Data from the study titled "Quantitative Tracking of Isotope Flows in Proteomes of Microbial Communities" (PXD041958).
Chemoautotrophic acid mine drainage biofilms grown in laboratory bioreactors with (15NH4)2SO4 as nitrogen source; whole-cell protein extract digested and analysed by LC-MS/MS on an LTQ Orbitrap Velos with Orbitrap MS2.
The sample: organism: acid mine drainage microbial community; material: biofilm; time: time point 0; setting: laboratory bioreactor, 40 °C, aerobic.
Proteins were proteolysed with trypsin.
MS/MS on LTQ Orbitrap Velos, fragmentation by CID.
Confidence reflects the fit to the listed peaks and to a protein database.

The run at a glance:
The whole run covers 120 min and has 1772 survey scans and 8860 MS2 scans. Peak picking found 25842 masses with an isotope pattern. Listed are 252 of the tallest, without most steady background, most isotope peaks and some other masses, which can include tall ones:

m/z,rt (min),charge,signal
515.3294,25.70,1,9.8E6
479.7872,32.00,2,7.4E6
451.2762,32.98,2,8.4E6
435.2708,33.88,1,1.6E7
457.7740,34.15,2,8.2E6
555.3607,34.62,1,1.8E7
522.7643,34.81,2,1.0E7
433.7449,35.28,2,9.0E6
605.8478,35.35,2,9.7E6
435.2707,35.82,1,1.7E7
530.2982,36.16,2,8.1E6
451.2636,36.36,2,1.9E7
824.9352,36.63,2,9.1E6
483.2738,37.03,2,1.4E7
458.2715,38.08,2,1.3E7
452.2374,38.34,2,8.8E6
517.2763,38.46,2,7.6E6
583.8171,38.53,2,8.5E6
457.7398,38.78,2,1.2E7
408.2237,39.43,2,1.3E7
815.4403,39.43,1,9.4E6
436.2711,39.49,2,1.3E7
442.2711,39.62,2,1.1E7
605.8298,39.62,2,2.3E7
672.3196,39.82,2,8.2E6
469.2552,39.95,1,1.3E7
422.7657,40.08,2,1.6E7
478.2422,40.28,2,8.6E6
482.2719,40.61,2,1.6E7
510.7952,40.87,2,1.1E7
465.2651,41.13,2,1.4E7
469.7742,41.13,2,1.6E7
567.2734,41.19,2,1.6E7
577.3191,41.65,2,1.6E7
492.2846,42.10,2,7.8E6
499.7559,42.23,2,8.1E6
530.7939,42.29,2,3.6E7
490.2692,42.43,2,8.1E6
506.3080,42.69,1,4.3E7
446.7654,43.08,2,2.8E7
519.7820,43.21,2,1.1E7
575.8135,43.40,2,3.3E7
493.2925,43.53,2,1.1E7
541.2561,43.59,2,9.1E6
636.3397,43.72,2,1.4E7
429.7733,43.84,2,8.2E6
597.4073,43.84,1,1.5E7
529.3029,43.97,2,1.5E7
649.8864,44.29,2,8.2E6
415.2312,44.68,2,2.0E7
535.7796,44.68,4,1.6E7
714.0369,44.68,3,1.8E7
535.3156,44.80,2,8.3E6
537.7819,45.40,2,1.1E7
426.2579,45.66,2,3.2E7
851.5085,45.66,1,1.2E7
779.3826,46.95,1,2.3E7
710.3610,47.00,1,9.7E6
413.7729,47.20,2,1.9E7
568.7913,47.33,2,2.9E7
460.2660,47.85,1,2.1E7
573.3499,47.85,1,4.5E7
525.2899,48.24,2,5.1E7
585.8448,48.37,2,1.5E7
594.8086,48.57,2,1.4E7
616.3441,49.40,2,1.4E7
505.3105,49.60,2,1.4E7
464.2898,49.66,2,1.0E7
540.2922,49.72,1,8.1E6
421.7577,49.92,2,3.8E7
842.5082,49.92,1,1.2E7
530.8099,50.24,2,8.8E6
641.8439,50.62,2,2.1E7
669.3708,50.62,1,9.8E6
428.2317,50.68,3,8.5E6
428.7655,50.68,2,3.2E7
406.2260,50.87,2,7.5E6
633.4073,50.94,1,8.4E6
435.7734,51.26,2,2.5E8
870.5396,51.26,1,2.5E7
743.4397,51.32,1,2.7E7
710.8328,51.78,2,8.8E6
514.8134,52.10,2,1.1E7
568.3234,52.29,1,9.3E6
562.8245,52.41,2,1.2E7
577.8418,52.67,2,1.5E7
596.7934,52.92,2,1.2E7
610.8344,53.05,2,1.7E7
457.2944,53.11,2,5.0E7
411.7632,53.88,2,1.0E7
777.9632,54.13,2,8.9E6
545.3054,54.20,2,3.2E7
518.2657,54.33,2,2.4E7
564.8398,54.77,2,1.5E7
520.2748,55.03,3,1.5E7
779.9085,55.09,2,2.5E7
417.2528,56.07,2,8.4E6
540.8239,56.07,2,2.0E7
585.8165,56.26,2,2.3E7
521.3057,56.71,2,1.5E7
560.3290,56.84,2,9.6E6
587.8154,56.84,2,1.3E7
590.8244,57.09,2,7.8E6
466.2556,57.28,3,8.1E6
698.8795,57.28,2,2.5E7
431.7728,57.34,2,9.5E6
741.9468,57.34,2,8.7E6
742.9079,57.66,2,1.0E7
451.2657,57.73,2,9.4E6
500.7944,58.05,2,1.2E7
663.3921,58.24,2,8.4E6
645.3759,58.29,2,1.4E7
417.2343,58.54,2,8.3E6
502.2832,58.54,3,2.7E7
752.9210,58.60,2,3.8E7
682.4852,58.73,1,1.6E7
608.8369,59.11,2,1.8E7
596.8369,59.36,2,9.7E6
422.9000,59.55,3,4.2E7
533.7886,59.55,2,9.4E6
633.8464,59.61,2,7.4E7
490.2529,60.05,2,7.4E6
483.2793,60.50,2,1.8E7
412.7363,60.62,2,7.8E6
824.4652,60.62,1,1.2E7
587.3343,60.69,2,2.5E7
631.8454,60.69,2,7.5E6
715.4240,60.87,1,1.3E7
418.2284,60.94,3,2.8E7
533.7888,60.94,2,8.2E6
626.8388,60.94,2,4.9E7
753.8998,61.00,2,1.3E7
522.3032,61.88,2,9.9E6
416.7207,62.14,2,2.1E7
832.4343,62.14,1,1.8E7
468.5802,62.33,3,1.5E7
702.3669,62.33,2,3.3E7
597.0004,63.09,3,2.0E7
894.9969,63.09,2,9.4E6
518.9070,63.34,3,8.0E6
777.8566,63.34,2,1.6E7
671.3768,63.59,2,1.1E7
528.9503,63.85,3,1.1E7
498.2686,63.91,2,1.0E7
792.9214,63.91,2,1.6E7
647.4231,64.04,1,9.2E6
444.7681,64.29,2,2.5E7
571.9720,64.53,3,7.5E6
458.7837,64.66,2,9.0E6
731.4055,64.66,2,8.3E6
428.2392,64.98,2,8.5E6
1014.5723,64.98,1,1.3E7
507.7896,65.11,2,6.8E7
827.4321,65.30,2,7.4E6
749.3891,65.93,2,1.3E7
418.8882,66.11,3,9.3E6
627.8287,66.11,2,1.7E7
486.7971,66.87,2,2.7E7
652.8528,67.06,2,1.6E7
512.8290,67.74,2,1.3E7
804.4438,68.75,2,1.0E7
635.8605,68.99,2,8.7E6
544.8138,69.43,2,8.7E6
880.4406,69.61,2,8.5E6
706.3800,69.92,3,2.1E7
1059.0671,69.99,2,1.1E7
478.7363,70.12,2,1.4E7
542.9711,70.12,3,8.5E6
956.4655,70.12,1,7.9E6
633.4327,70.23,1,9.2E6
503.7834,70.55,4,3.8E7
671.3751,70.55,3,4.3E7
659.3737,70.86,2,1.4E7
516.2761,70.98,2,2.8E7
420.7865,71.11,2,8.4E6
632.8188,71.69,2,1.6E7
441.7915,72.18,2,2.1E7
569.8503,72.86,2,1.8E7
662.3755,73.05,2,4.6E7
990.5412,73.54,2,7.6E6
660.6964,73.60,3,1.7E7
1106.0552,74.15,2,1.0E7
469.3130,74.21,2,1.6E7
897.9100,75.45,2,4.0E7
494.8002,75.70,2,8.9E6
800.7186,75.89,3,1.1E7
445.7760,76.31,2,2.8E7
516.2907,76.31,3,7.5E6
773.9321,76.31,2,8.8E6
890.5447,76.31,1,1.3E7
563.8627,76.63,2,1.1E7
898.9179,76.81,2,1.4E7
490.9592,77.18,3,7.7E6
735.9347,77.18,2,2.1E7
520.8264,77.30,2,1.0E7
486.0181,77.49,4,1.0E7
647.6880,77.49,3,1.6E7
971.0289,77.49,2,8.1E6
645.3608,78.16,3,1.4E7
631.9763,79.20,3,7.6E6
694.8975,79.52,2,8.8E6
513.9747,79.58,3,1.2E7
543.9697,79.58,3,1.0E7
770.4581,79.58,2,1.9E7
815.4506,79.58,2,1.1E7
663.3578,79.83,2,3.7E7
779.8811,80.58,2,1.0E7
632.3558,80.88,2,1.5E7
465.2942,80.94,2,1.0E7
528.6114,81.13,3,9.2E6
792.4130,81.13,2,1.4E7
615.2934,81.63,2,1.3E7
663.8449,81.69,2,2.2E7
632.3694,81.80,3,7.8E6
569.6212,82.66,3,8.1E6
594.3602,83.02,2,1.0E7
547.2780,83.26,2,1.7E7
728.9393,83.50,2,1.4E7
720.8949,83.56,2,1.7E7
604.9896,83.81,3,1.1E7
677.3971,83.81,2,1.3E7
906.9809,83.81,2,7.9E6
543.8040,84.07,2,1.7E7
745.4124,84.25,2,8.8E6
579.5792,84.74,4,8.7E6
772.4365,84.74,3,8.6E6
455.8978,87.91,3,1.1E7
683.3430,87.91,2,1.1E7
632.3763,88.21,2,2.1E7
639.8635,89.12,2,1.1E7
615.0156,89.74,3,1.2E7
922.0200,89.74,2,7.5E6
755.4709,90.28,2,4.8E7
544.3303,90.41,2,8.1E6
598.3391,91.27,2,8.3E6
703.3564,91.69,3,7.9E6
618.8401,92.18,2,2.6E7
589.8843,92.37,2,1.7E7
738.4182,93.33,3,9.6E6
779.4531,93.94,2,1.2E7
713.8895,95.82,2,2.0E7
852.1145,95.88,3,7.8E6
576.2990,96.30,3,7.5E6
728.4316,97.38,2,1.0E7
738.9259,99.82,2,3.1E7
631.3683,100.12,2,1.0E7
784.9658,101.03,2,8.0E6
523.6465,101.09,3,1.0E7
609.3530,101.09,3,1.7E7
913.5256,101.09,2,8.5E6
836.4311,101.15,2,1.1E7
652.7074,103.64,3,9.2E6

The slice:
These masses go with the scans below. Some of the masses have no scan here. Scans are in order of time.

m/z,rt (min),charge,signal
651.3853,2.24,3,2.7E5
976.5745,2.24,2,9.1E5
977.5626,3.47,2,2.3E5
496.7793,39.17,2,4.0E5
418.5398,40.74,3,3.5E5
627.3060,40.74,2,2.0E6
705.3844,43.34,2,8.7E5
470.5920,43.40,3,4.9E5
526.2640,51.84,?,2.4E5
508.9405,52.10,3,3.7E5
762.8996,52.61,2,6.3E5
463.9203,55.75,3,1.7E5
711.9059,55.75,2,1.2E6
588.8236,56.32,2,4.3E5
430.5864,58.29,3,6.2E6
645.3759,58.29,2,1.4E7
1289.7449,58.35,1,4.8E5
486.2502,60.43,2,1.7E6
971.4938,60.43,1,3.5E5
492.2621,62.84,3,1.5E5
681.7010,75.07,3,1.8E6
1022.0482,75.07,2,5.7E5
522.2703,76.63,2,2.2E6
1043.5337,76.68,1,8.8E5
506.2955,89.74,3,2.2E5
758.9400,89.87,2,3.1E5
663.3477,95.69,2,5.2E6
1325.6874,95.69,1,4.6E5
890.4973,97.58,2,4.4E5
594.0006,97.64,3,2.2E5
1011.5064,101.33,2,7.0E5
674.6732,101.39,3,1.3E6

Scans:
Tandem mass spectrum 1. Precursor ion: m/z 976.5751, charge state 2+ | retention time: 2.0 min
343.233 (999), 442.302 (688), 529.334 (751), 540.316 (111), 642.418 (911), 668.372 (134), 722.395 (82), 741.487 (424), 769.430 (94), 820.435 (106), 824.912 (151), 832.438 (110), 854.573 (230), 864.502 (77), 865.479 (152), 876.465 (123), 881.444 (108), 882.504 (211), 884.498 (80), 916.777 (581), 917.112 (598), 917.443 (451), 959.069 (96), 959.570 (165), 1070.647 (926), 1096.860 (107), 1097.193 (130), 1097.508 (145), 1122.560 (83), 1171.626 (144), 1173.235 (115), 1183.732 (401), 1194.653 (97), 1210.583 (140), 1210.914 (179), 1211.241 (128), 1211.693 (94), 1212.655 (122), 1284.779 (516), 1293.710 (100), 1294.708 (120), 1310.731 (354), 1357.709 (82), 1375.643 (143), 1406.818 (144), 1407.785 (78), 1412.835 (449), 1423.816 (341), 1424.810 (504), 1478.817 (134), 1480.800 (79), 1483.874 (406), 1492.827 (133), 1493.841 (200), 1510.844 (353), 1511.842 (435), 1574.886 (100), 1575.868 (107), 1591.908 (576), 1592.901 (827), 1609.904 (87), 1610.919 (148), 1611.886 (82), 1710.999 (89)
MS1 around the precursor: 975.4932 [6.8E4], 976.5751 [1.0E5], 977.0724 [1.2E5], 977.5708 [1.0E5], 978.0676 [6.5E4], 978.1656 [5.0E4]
Marked peaks:
343.233  y3+ +PVK
442.302  y4+ +V
529.334  y5+ +S
642.418  y6+ +L
741.487  y7+ +V
854.573  y8+ +L
1070.647  y10+ +SE
1183.732  y11+ +L
1284.779  y12+ +T
1412.835  y13+ +Q
1483.874  y14+ +A
1710.999  y16+ +NL
540.316  b5+
668.372  b6+ +Q
882.504  b8+ +TL
1310.731  b12+
1423.816  b13+ +L
1510.844  b14+ +S
1609.904  b15+ +V
864.502  b8-H2O+
865.479  b8-NH3+
1293.710  b12-NH3+
1492.827  b14-H2O+
1591.908  b15-H2O+
1592.901  b15-NH3+
1294.708  b12-NH3+ M+1
1424.810  b13+ M+1
1493.841  b14-H2O+ M+1
1511.842  b14+ M+1
1610.919  b15+ M+1
Rank 1: LQNLAQTLSELVLSVPVK [99%]

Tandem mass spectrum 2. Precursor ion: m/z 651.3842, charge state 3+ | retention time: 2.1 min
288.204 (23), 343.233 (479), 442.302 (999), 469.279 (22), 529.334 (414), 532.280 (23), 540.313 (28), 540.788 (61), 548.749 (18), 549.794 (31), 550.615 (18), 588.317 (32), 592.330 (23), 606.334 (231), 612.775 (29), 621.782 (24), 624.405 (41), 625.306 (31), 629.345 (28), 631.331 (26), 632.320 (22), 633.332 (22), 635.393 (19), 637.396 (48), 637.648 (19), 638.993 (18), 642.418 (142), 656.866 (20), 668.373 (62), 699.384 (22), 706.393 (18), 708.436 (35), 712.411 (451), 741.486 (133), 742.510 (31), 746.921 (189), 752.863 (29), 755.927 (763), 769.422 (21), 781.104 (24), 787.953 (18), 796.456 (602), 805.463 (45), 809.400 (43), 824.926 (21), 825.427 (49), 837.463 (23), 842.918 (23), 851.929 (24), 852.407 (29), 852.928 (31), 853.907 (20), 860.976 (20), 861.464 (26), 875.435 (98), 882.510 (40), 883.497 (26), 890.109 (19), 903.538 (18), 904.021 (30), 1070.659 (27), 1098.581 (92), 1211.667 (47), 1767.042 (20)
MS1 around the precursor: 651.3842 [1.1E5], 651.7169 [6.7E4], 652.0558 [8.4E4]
The same neutral mass as scan 1, at another charge and at about the same time. The peaks in common include that scan's b6+, b8+, y3+, y4+, y5+, y6+, y7+ and y10+.
Marked peaks:
343.233  y3+ +PVK
442.302  y4+ +V
529.334  y5+ +S
642.418  y6+ +L
741.486  y7+ +V
1070.659  y10+ +SEL
469.279  b4+
540.313  b5+ +A
668.373  b6+ +Q
769.422  b7+ +T
882.510  b8+ +L
1098.581  b10+ +SE
1211.667  b11+ +L
624.405  y6-H2O+
Rank 1: LQNLAQTLSELVLSVPVK [99%]

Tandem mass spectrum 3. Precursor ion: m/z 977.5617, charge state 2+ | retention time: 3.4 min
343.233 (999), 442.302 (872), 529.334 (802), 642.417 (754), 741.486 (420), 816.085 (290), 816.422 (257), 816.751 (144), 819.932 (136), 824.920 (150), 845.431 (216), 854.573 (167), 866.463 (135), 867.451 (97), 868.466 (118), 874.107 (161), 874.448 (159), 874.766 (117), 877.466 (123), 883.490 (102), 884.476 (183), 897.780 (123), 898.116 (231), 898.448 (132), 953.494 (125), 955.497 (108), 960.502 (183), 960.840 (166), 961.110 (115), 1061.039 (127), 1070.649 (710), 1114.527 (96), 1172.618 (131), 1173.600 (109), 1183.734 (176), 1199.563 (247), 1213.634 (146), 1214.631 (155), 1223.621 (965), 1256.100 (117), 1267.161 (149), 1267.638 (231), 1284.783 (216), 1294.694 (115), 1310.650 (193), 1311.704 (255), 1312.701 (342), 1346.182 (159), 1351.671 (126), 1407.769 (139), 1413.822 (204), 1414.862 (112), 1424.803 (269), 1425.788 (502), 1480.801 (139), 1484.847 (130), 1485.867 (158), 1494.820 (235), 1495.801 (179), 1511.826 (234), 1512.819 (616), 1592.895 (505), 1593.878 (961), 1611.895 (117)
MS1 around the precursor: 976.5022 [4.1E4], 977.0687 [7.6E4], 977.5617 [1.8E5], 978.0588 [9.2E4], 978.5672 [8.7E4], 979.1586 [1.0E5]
Relative to scan 1, the neutral mass is about 1.97 Da heavier. Shared peaks include that scan's y4+, y5+, y6+, y7+, y8+, y10+, y11+ and y12+. Shifted by that mass: scan 1's b8+ to 884.476, b12+ to 1312.701, b13+ to 1425.788, b14+ to 1512.819, b15+ to 1611.895.
Marked peaks:
343.233  y3+ +PVK
442.302  y4+ +V
529.334  y5+ +S
642.417  y6+ +L
741.486  y7+ +V
854.573  y8+ +L
1070.649  y10+ +SE
1183.734  y11+ +L
1284.783  y12+ +T
1413.822  y13+ +Q(+0.98)
1484.847  y14+ +A
884.476  b8+
1213.634  b11+ +SEL
1312.701  b12+ +V
1425.788  b13+ +L
1512.819  b14+ +S
1611.895  b15+ +V
866.463  b8-H2O+
867.451  b8-NH3+
953.494  b9-H2O+
1294.694  b12-H2O+
1407.769  b13-H2O+
1494.820  b14-H2O+
1495.801  b14-NH3+
1593.878  b15-H2O+
1214.631  b11+ M+1
Rank 1: LQ(+0.98)NLAQ(+0.98)TLSELVLSVPVK [70%]; alternatively LQN(+0.98)LAQ(+0.98)TLSELVLSVPVK [30%]

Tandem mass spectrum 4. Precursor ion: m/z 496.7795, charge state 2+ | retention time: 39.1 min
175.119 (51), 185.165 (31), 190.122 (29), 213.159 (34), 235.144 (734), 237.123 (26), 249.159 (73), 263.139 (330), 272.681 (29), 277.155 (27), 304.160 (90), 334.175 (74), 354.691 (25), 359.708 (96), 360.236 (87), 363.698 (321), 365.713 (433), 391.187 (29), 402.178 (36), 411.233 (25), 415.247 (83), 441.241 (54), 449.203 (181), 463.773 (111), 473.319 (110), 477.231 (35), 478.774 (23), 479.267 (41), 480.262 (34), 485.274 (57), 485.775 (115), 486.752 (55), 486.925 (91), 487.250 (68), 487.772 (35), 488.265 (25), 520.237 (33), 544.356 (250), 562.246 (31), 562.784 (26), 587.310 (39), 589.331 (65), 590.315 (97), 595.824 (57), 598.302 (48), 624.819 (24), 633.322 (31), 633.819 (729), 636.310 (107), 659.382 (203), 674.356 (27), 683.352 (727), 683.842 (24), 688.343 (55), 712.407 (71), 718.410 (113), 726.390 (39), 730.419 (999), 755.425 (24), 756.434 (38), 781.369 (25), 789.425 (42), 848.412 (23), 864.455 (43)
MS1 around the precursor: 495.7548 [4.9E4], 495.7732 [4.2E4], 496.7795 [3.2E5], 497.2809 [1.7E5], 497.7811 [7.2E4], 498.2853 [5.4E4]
Marked peaks:
360.236  y3+ +RGK
473.319  y4+ +I
544.356  y5+ +A
272.681  y5++
659.382  y6+ +D
730.419  y7+ +A
365.713  y7++
415.247  y8++ +V
263.139  b2+ +YV
334.175  b3+ +A
449.203  b4+ +D
520.237  b5+ +A
633.322  b6+ +I
789.425  b7+ +R
712.407  y7-H2O+
235.144  a2+
487.772  p-H2O++
488.265  p-NH3++
Rank 1: YVADAIRGK [99%]

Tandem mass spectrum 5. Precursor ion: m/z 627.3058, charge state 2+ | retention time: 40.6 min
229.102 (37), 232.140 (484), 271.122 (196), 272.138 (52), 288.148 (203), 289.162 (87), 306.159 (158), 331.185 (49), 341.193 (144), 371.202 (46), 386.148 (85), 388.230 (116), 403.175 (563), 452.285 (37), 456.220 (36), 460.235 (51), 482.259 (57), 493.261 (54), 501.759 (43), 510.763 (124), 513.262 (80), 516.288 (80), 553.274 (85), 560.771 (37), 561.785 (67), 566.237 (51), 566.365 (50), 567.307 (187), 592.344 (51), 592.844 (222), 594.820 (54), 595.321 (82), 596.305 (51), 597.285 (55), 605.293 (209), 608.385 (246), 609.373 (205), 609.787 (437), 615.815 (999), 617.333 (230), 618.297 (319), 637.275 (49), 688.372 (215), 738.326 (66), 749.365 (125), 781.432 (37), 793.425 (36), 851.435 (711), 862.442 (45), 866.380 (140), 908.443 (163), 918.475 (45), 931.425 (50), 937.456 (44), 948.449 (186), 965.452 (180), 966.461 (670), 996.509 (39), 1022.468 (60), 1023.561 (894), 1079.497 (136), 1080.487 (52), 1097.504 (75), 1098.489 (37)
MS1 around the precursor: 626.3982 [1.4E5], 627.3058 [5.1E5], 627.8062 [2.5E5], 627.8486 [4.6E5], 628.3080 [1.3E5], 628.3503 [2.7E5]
Marked peaks:
232.140  y2+ +GR
289.162  y3+ +G
388.230  y4+ +V
516.288  y5+ +Q
617.333  y6+ +T
688.372  y7+ +A
851.435  y8+ +Y
966.461  y9+ +D
561.785  y10++ +R
288.148  b2+ +MR
403.175  b3+ +D
566.237  b4+ +Y
637.275  b5+ +A
738.326  b6+ +T
866.380  b7+ +Q
965.452  b8+ +V
1022.468  b9+ +G
1079.497  b10+ +G
272.138  y3-NH3+
371.202  y4-NH3+
948.449  y9-H2O+
553.274  y10-NH3++
271.122  b2-NH3+
386.148  b3-NH3+
937.456  a8+
618.297  p-H2O++
Rank 1: MRDYATQVGGR [99%]

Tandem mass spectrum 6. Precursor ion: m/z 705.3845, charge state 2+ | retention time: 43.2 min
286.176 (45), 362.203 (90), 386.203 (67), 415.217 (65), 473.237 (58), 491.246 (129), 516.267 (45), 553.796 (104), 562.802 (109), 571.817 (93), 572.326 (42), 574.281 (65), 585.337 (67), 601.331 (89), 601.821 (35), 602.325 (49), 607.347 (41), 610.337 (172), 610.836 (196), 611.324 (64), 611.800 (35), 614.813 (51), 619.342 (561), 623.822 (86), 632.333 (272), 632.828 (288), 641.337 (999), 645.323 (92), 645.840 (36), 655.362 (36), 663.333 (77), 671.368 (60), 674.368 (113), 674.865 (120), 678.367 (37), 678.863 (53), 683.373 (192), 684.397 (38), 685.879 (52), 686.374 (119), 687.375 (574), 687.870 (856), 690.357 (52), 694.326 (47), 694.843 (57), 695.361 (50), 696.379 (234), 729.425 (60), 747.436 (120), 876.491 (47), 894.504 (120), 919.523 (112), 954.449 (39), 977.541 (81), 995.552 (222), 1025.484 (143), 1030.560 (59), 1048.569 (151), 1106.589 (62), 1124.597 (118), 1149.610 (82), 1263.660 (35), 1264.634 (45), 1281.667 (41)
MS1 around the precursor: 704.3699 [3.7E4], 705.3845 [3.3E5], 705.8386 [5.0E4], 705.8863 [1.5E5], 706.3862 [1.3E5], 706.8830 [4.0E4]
Marked peaks:
362.203  y3+ +TNK
491.246  y4+ +E
619.342  y5+ +K
747.436  y6+ +K
894.504  y7+ +F
995.552  y8+ +T
1124.597  y9+ +E
562.802  y9++
286.176  b3+ +TAI
415.217  b4+ +E
516.267  b5+ +T
663.333  b6+ +F
919.523  b8+ +KK
1048.569  b9+ +E
1149.610  b10+ +T
1263.660  b11+ +N
632.333  b11++
473.237  y4-H2O+
601.331  y5-H2O+
729.425  y6-H2O+
876.491  y7-H2O+
977.541  y8-H2O+
1106.589  y9-H2O+
553.796  y9-H2O++
610.337  y10-H2O++
610.836  y10-NH3++
645.323  b6-H2O+
1030.560  b9-H2O+
623.822  b11-NH3++
696.379  p-H2O++
632.828  b11++ M+1
Rank 1: TAIETFKKETNK [99%]

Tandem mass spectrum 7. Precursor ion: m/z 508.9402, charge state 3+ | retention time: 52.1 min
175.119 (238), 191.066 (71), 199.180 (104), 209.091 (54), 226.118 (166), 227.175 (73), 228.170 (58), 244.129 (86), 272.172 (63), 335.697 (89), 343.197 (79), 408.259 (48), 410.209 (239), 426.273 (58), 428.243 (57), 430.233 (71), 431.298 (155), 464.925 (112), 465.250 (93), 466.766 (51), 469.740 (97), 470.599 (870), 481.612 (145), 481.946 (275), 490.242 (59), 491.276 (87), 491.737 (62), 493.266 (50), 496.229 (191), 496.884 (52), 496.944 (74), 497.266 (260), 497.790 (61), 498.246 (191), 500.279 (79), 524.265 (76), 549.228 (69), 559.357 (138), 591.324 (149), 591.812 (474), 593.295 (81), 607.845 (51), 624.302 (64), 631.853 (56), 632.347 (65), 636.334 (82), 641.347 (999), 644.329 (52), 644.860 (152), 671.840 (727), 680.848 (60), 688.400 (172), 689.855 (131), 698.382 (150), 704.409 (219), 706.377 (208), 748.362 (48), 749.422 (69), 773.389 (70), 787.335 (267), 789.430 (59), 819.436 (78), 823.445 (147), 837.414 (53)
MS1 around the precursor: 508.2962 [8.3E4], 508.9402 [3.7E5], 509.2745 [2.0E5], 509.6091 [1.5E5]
Marked peaks:
431.298  y4+
559.357  y5+ +Q
688.400  y6+ +E
819.436  y7+ +M
466.766  y8++ +L
591.812  y10++ +SY
641.347  y11++ +V
470.599  y12+++ +K
244.129  b2+ +DK
343.197  b3+ +V
430.233  b4+ +S
593.295  b5+ +Y
706.377  b6+ +L
837.414  b7+ +M
689.855  b12++
228.170  y2-H2O+
335.697  y6-H2O++
632.347  y11-H2O++
226.118  b2-H2O+
410.209  b7-H2O++
680.848  b12-H2O++
Rank 1: DKVSYLMEQGKVK [99%]

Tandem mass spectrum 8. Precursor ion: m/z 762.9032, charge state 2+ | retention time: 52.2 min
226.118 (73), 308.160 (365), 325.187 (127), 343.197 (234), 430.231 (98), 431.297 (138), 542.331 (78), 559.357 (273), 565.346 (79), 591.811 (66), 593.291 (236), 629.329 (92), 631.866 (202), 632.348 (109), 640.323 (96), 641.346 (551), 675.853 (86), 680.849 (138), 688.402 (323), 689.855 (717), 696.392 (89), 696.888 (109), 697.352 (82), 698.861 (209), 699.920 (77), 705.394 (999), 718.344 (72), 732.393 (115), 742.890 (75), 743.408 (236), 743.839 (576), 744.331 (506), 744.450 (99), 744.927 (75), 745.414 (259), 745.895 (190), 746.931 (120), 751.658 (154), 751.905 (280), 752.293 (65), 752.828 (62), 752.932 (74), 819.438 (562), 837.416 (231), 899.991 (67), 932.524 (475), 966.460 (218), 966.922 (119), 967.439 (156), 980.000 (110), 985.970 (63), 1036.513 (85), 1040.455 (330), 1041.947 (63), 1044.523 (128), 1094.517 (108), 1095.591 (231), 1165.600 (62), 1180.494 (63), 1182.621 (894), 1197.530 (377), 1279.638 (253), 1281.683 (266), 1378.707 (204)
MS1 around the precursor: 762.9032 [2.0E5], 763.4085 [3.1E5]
The same neutral mass as scan 7, at another charge and at about the same time. Shared peaks include that scan's b7+, b12++, y4+, y5+, y6+, y7+, y10++ and y11++.
Marked peaks:
431.297  y4+
559.357  y5+ +Q
688.402  y6+ +E
819.438  y7+ +M
932.524  y8+ +L
1095.591  y9+ +Y
1182.621  y10+ +S
591.811  y10++
1281.683  y11+ +V
641.346  y11++
705.394  y12++ +K
343.197  b3+ +DKV
430.231  b4+ +S
593.291  b5+ +Y
837.416  b7+ +LM
966.460  b8+ +E
1094.517  b9+ +Q
1279.638  b11+ +GK
640.323  b11++
1378.707  b12+ +V
689.855  b12++
542.331  y5-NH3+
1165.600  y10-NH3+
632.348  y11-H2O++
696.392  y12-H2O++
696.888  y12-NH3++
226.118  b2-H2O+
325.187  b3-H2O+
680.849  b12-H2O++
Rank 1: DKVSYLMEQGKVK [90%]

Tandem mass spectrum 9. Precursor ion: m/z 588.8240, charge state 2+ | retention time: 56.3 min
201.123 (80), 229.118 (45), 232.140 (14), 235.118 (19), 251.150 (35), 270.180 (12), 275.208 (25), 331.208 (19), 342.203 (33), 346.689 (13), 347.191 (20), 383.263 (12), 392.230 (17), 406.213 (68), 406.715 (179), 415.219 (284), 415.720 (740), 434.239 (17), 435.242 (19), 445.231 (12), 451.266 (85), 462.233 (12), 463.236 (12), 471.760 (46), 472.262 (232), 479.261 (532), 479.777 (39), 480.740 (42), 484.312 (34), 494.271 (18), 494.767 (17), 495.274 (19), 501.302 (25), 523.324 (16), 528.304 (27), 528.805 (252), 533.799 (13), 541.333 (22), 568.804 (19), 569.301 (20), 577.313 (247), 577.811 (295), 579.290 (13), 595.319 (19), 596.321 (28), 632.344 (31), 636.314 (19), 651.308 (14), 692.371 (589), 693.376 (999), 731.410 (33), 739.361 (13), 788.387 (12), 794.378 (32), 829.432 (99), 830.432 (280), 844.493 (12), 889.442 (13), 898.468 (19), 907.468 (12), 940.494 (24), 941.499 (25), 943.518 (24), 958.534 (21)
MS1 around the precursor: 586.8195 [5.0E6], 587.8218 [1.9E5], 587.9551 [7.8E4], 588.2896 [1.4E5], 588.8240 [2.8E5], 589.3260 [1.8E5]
Marked peaks:
435.242  y3+ +M(+15.99)LR
579.290  y5+ +GS
636.314  y6+ +G
794.378  y8+ +TG
907.468  y9+ +L
270.180  b3+ +GIV
383.263  b4+ +L
484.312  b5+ +T
541.333  b6+ +G
889.442  b10+
445.231  y9-H2O++
494.767  y10-H2O++
523.324  b6-H2O+
Rank 1: GIVLTGGGSM(+15.99)LR [90%]

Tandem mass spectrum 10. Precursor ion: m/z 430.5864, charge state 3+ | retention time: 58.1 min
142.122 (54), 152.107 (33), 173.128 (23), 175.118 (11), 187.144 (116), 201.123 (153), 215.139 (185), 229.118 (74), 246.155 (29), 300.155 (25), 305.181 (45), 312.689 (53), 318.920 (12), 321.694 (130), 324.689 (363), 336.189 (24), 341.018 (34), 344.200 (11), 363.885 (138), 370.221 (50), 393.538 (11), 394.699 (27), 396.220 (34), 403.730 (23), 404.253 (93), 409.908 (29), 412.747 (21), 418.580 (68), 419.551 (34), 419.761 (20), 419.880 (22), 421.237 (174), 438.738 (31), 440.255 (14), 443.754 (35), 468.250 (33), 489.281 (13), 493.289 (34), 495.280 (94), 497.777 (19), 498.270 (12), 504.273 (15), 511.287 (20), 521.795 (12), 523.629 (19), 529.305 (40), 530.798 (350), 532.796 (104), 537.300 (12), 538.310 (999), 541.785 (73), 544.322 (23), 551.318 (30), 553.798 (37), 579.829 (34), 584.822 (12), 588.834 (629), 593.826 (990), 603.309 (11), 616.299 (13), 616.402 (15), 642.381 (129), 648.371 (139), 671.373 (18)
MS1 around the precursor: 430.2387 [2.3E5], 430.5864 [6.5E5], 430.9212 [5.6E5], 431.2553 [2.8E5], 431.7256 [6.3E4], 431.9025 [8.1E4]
Marked peaks:
305.181  y3+ +SAK
404.253  y4+ +V
551.318  y5+ +F
648.371  y6+ +P
324.689  y6++
538.310  y10++
588.834  y11++ +T
215.139  b2+ +LT
642.381  b6+
321.694  b6++
370.221  b7++ +P
443.754  b8++ +F
493.289  b9++ +V
201.123  y2-NH3+
529.305  y10-H2O++
579.829  y11-H2O++
312.689  b6-H2O++
187.144  a2+
Rank 1: LTGKLQ(+0.98)PFVSAK [95%]

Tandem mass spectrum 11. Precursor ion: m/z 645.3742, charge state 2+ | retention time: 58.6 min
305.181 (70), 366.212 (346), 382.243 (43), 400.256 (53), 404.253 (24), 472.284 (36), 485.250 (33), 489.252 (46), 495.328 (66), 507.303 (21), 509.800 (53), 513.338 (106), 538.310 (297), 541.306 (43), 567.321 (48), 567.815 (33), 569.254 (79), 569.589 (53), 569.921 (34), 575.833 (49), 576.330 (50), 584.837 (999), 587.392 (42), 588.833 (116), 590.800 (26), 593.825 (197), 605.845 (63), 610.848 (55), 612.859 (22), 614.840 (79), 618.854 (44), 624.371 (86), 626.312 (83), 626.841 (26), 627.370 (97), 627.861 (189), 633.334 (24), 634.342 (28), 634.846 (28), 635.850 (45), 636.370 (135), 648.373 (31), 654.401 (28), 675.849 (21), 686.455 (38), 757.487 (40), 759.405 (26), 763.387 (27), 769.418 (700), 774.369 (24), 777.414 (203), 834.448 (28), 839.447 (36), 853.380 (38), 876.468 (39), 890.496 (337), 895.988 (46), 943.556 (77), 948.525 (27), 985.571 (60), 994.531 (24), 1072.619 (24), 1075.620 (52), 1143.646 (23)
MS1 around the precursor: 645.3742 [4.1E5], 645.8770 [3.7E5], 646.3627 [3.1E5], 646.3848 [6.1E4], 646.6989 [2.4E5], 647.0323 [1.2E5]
The same neutral mass as scan 10, at another charge and at about the same time. The peaks in common include that scan's y3+, y4+, y6+, y10++ and y11++.
Marked peaks:
305.181  y3+ +SAK
404.253  y4+ +V
648.373  y6+ +PF
777.414  y7+ +Q(+0.98)
890.496  y8+ +L
509.800  y9++ +K
1075.620  y10+ +G
538.310  y10++
588.833  y11++ +T
400.256  b4+
513.338  b5+ +L
985.571  b9+
1143.646  b11+ +SA
759.405  y7-H2O+
382.243  b4-H2O+
495.328  b5-H2O+
624.371  b6-H2O+
636.370  p-H2O++
Rank 1: LTGKLQ(+0.98)PFVSAK [99%]

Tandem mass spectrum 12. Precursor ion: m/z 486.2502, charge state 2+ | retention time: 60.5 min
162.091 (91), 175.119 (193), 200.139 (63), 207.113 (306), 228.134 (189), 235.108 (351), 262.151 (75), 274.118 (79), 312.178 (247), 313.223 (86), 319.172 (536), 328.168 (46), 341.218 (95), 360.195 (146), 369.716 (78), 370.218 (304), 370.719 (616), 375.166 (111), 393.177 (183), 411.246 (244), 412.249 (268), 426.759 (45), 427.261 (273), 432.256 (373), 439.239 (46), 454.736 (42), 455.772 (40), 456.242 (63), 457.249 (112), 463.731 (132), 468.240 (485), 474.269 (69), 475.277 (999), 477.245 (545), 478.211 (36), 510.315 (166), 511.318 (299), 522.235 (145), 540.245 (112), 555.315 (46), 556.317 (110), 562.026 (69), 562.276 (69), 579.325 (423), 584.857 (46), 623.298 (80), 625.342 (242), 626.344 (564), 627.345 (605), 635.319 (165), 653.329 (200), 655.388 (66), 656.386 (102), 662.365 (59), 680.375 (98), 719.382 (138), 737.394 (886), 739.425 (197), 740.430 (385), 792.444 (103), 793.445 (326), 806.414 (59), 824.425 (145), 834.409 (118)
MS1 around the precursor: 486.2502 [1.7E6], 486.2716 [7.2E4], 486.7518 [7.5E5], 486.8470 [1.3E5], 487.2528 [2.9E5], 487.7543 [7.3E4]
Marked peaks:
175.119  y1+ +R
262.151  y2+ +S
319.172  y3+ +G
432.256  y4+ +L
579.325  y5+ +F
680.375  y6+ +T
737.394  y7+ +G
824.425  y8+ +S
235.108  b2+ +FS
393.177  b4+ +GT
540.245  b5+ +F
653.329  b6+ +L
662.365  y6-H2O+
719.382  y7-H2O+
360.195  y7-H2O++
806.414  y8-H2O+
274.118  b3-H2O+
375.166  b4-H2O+
522.235  b5-H2O+
635.319  b6-H2O+
207.113  a2+
477.245  p-H2O++
Rank 1: FSGTFLGSR [99%]

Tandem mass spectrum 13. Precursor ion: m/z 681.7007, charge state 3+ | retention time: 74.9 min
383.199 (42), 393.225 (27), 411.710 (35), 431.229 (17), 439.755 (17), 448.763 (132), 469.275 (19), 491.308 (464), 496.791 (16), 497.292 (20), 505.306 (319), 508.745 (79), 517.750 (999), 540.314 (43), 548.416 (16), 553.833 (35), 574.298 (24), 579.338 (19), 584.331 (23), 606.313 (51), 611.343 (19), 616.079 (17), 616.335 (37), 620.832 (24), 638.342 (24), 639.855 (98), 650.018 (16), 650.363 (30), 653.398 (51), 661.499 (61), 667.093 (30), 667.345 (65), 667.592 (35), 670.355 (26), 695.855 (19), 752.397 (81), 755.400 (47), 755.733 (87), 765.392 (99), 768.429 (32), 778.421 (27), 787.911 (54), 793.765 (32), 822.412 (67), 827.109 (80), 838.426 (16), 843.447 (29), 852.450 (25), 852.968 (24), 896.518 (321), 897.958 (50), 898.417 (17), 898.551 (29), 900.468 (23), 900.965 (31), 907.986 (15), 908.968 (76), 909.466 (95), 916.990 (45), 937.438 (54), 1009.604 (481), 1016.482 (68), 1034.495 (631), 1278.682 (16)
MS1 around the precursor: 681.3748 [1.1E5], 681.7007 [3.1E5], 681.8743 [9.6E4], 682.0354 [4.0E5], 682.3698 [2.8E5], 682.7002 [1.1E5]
Marked peaks:
765.392  y6+
383.199  y6++
822.412  y7+ +G
411.710  y7++
937.438  y8+ +D
1034.495  y9+ +P
517.750  y9++
574.298  y10++ +I
638.342  y11++ +K
695.855  y12++ +D
752.397  y13++ +L
787.911  y14++ +A
908.968  y16++ +NQ
606.313  y16+++
469.275  b4+
540.314  b5+ +A
653.398  b6+ +L
768.429  b7+ +D
896.518  b8+ +K
448.763  b8++
1009.604  b9+ +I
505.306  b9++
553.833  b10++ +P
611.343  b11++ +D
639.855  b12++ +G
843.447  b15++ +PYF
900.468  b16++ +N
1016.482  y9-H2O+
508.745  y9-H2O++
439.755  b8-H2O++
496.791  b9-NH3++
497.292  b9-NH3++ M+1
900.965  b16++ M+1
909.466  y16++ M+1
Rank 1: IINQALDKIPDGPYFNPK [99%]

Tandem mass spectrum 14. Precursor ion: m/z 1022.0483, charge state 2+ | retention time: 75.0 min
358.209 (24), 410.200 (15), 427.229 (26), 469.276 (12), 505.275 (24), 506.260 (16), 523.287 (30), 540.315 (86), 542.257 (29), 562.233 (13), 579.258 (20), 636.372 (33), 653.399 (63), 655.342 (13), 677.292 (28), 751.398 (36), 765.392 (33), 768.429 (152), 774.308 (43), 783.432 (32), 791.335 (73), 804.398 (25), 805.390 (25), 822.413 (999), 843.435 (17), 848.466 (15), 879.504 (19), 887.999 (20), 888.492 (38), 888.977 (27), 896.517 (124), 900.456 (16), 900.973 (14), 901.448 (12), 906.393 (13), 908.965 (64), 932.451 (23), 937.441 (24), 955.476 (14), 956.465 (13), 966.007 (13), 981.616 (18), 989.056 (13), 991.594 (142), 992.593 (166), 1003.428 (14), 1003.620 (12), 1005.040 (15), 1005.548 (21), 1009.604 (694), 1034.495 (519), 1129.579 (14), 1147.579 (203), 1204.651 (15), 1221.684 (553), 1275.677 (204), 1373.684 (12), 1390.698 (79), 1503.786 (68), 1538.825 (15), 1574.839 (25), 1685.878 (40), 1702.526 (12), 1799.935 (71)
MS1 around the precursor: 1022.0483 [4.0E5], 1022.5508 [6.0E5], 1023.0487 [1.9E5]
The same neutral mass as scan 13, at another charge and at about the same time. Shared peaks include scan 13's b7+, b8+, b9+, y6+, y7+, y8+, y9+ and y16++.
Marked peaks:
358.209  y3+ +NPK
505.275  y4+ +F
765.392  y6+ +PY
822.413  y7+ +G
937.441  y8+ +D
1034.495  y9+ +P
1147.579  y10+ +I
1275.677  y11+ +K
1390.698  y12+ +D
1503.786  y13+ +L
908.965  y16++ +NQA
469.276  b4+
540.315  b5+ +A
653.399  b6+ +L
768.429  b7+ +D
896.517  b8+ +K
1009.604  b9+ +I
1221.684  b11+ +PD
1538.825  b14+ +GPY
1685.878  b15+ +F
1799.935  b16+ +N
805.390  y7-NH3+
1373.684  y12-NH3+
523.287  b5-NH3+
636.372  b6-NH3+
751.398  b7-NH3+
991.594  b9-H2O+
1204.651  b11-NH3+
981.616  a9+
427.229  int INQA
677.292  int PDGPYF
992.593  b9-H2O+ M+1
Rank 1: IINQALDKIPDGPYFNPK [99%]

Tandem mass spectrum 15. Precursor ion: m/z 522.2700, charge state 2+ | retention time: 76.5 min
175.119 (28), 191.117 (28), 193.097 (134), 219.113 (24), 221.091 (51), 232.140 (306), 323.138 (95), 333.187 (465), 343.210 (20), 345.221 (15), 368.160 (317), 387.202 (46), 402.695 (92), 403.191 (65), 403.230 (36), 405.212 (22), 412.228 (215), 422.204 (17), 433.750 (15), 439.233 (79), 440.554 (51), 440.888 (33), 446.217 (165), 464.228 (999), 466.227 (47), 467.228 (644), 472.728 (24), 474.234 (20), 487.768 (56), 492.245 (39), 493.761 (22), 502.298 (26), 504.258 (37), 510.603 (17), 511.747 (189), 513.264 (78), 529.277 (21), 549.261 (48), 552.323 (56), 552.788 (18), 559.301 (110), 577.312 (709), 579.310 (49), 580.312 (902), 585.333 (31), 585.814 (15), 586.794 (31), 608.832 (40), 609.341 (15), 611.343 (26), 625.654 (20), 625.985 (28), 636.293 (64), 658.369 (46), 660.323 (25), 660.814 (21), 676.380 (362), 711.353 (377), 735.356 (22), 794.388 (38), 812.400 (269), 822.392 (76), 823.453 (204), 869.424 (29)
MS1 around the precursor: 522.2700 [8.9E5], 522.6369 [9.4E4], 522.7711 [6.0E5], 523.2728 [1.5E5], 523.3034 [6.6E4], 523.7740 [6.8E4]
Marked peaks:
175.119  y1+ +R
232.140  y2+ +G
333.187  y3+ +T
464.228  y4+ +M
577.312  y5+ +L
676.380  y6+ +V
823.453  y7+ +F
412.228  y7++
493.761  y8++ +Y
221.091  b2+ +GY
368.160  b3+ +F
467.228  b4+ +V
580.312  b5+ +L
711.353  b6+ +M
812.400  b7+ +T
869.424  b8+ +G
446.217  y4-H2O+
559.301  y5-H2O+
658.369  y6-H2O+
794.388  b7-H2O+
193.097  a2+
439.233  a4+
513.264  p-H2O++
Rank 1: GYFVLMTGR [99%]

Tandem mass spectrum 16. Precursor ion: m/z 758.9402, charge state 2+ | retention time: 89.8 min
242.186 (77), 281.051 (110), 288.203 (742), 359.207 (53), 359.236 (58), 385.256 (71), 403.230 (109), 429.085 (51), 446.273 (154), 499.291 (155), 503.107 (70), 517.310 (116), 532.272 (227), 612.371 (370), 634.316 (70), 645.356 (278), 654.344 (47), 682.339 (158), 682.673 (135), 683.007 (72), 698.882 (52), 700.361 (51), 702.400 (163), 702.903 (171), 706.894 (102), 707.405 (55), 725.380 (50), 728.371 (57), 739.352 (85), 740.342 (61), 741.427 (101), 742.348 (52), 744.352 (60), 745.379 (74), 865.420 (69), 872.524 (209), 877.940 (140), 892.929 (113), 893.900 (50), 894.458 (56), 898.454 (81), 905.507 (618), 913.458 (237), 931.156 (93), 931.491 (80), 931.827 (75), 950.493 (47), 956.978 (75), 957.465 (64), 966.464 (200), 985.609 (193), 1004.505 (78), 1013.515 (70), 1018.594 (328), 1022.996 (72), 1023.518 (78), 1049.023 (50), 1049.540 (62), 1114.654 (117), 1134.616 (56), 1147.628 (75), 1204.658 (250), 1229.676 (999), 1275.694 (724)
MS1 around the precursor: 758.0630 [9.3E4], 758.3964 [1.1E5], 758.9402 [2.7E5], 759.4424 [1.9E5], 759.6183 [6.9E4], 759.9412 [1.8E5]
Marked peaks:
288.203  y2+ +LR
403.230  y3+ +N(+0.98)
532.272  y4+ +E
645.356  y5+ +L
905.507  y7+ +FL
1018.594  y8+ +I
1147.628  y9+ +E
1204.658  y10+ +G
1275.694  y11+ +A
702.400  y12++ +K
242.186  b2+ +LK
499.291  b5+ +AGE
612.371  b6+ +I
872.524  b8+ +FL
985.609  b9+ +L
1114.654  b10+ +E
1229.676  b11+ +N(+0.98)
741.427  b7-H2O+
702.903  y12++ M+1
Rank 1: LKAGEIFLLEN(+0.98)LR [99%]

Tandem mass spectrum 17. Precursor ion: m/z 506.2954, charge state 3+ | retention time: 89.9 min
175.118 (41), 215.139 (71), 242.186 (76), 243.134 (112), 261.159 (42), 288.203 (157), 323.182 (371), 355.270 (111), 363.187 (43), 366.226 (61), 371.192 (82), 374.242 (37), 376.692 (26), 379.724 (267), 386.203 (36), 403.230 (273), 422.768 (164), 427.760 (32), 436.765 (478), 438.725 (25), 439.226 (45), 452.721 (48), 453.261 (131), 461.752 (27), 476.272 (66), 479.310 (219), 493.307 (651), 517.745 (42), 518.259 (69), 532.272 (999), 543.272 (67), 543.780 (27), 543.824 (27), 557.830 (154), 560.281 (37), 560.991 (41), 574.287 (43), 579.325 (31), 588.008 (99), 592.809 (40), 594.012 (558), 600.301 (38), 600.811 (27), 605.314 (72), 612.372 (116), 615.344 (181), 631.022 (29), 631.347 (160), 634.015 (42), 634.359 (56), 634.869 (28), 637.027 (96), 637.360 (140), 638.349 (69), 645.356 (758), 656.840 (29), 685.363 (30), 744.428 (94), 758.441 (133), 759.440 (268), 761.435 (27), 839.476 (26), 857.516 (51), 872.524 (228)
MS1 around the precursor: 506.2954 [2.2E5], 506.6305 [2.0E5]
Same neutral mass as scan 16, in a different charge state and at about the same time. The peaks in common include scan 16's b2+, b6+, b8+, y2+, y3+, y4+ and y5+.
Marked peaks:
175.118  y1+ +R
288.203  y2+ +L
403.230  y3+ +N(+0.98)
532.272  y4+ +E
645.356  y5+ +L
323.182  y5++
758.441  y6+ +L
379.724  y6++
453.261  y7++ +F
638.349  y11++
242.186  b2+ +LK
612.372  b6+
759.440  b7+ +F
872.524  b8+ +L
436.765  b8++
493.307  b9++ +L
557.830  b10++ +E
615.344  b11++ +N(+0.98)
386.203  y3-NH3+
427.760  b8-H2O++
215.139  int EI-CO
243.134  int EI
261.159  int IF
371.192  int AGEI
374.242  int IFL
Rank 1: LKAGEIFLLEN(+0.98)LR [99%]

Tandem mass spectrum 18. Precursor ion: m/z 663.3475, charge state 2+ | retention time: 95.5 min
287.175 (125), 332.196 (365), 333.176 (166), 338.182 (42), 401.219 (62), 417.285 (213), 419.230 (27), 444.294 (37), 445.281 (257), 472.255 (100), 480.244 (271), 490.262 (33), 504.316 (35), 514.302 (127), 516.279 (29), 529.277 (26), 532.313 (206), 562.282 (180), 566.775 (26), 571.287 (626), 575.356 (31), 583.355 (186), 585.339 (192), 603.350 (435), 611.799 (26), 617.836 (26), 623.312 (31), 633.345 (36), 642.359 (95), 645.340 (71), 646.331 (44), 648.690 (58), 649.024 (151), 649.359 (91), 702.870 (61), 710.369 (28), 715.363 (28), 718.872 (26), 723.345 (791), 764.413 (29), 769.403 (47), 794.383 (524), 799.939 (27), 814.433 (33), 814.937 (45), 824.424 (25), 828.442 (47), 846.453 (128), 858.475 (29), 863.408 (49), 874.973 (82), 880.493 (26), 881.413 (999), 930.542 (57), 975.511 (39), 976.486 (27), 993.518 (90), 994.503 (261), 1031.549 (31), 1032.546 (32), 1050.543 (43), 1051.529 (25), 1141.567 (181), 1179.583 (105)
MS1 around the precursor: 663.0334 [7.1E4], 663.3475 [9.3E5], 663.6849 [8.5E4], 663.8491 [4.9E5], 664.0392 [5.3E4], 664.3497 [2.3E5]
Marked peaks:
333.176  y3+ +GEK
480.244  y4+ +F
723.345  y6+ +GW
794.383  y7+ +A
881.413  y8+ +S
994.503  y9+ +L
1141.567  y10+ +F
571.287  y10++
332.196  b3+ +LAF
445.281  b4+ +L
532.313  b5+ +S
603.350  b6+ +A
846.453  b8+ +GW
993.518  b9+ +F
1050.543  b10+ +G
1179.583  b11+ +E
863.408  y8-H2O+
976.486  y9-H2O+
562.282  y10-H2O++
514.302  b5-H2O+
585.339  b6-H2O+
642.359  b7-H2O+
828.442  b8-H2O+
975.511  b9-H2O+
417.285  a4+
504.316  a5+
575.356  a6+
419.230  int AFLS
Rank 1: LAFLSAGWFGEK [99%]

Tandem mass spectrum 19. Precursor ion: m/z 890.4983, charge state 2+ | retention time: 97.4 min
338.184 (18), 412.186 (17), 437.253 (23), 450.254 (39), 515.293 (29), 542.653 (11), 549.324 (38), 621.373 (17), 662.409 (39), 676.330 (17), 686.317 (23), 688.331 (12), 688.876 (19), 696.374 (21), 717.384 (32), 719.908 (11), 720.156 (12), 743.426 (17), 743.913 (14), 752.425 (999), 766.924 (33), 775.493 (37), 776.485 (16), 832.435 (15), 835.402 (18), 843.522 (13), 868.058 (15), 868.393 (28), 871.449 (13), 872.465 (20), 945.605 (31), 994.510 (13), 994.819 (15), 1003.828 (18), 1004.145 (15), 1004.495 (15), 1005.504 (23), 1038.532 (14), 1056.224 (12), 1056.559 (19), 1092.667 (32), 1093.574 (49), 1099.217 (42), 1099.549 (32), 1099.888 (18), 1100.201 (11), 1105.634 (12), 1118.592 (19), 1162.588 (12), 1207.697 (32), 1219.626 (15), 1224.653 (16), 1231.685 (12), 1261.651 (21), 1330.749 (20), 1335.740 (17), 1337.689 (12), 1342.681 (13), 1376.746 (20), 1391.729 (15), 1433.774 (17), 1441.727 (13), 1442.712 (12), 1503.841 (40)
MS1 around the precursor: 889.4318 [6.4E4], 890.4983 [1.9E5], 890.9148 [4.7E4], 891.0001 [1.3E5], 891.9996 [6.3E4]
Marked peaks:
450.254  y4+
549.324  y5+ +V
662.409  y6+ +I
775.493  y7+ +L
945.605  y9+ +GI
1092.667  y10+ +F
1207.697  y11+ +D
1335.740  y12+ +Q
1503.841  y14+ +PA
752.425  y14++
688.331  b6+
835.402  b7+ +F
1005.504  b9+ +GI
1118.592  b10+ +L
1231.685  b11+ +I
1330.749  b12+ +V
743.426  y14-H2O++
743.913  y14-NH3++
412.186  int PAQD
Rank 1: YLPAQDFGILIVTTTK [99%]

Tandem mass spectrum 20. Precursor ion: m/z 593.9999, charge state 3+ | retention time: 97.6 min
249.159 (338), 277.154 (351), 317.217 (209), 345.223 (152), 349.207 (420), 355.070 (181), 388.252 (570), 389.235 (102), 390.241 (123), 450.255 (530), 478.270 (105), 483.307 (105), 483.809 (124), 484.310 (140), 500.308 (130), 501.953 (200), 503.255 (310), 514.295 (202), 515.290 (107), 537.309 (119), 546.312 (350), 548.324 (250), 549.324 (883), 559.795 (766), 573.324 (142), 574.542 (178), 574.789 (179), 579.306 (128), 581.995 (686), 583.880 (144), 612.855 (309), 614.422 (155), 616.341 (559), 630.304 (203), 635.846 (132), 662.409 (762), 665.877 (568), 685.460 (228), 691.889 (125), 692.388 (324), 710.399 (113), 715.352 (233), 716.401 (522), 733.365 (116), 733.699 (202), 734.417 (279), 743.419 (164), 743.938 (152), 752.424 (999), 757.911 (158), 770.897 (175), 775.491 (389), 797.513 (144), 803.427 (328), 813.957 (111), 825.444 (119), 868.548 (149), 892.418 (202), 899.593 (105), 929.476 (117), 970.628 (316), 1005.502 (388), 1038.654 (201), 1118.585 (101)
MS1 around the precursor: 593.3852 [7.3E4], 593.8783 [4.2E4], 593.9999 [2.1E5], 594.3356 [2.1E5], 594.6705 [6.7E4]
The same neutral mass as scan 19, in a different charge state and at about the same time. The peaks in common include that scan's b9+, b10+, y4+, y5+, y6+, y7+ and y14++.
Marked peaks:
349.207  y3+ +TTK
450.255  y4+ +T
549.324  y5+ +V
662.409  y6+ +I
775.491  y7+ +L
388.252  y7++
752.424  y14++
501.953  y14+++
277.154  b2+ +YL
892.418  b8+
1005.502  b9+ +I
1118.585  b10+ +L
743.419  y14-H2O++
249.159  a2+
Rank 1: YLPAQDFGILIVTTTK [90%]

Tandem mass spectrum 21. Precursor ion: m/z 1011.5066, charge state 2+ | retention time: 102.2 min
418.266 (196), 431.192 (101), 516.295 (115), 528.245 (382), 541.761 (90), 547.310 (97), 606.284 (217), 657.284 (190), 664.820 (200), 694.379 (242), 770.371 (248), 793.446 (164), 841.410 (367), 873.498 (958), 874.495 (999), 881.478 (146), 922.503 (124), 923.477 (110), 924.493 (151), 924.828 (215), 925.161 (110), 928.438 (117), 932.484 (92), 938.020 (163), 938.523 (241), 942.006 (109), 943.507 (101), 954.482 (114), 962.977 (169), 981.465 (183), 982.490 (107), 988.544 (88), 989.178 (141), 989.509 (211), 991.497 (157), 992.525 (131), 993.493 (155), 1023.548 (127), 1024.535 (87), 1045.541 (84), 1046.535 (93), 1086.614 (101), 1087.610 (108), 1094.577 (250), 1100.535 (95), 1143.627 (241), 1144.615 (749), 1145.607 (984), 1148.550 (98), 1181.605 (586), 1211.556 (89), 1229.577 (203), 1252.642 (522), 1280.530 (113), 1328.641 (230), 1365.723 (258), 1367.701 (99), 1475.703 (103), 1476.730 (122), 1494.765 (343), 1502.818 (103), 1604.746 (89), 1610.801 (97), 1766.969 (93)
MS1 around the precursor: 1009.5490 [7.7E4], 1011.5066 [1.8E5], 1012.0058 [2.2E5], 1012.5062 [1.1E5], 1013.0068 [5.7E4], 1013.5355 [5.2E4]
Marked peaks:
418.266  y4+
547.310  y5+ +E
694.379  y6+ +F
793.446  y7+ +V
922.503  y8+ +E
1023.548  y9+ +T
1094.577  y10+ +A
1181.605  y11+ +S
1252.642  y12+ +A
1365.723  y13+ +L
1494.765  y14+ +E
962.977  y18++
528.245  b5+
657.284  b6+ +E
770.371  b7+ +L
841.410  b8+ +A
928.438  b9+ +S
1100.535  b11+ +AT
1229.577  b12+ +E
1328.641  b13+ +V
1475.703  b14+ +F
1604.746  b15+ +E
954.482  y18-NH3++
981.465  b10-H2O+
1211.556  b12-H2O+
431.192  int PGFE
Rank 1: PPGFEELASATEVFETGIK [99%]

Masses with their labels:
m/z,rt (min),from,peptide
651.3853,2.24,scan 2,LQNLAQTLSELVLSVPVK
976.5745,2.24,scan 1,LQNLAQTLSELVLSVPVK
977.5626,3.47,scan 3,LQ(+0.98)NLAQ(+0.98)TLSELVLSVPVK (site uncertain)
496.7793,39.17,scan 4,YVADAIRGK
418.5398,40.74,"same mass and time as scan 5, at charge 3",MRDYATQVGGR
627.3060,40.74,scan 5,MRDYATQVGGR
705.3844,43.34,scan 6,TAIETFKKETNK
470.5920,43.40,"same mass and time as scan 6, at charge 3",TAIETFKKETNK
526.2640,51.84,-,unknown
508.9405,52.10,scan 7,DKVSYLMEQGKVK
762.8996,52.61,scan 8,DKVSYLMEQGKVK
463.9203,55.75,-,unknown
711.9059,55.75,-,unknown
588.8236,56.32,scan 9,GIVLTGGGSM(+15.99)LR
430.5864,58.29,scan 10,LTGKLQ(+0.98)PFVSAK
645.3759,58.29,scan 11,LTGKLQ(+0.98)PFVSAK
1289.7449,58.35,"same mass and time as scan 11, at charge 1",LTGKLQ(+0.98)PFVSAK
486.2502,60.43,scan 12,FSGTFLGSR
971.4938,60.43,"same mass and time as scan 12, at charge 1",FSGTFLGSR
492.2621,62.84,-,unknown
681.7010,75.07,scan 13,IINQALDKIPDGPYFNPK
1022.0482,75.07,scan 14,IINQALDKIPDGPYFNPK
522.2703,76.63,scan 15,GYFVLMTGR
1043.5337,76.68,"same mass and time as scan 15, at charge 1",GYFVLMTGR
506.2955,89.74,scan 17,LKAGEIFLLEN(+0.98)LR
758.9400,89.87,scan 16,LKAGEIFLLEN(+0.98)LR
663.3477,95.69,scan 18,LAFLSAGWFGEK
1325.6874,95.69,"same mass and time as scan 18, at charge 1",LAFLSAGWFGEK
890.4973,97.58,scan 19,YLPAQDFGILIVTTTK
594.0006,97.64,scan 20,YLPAQDFGILIVTTTK
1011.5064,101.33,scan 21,PPGFEELASATEVFETGIK
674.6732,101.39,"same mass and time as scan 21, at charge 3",PPGFEELASATEVFETGIK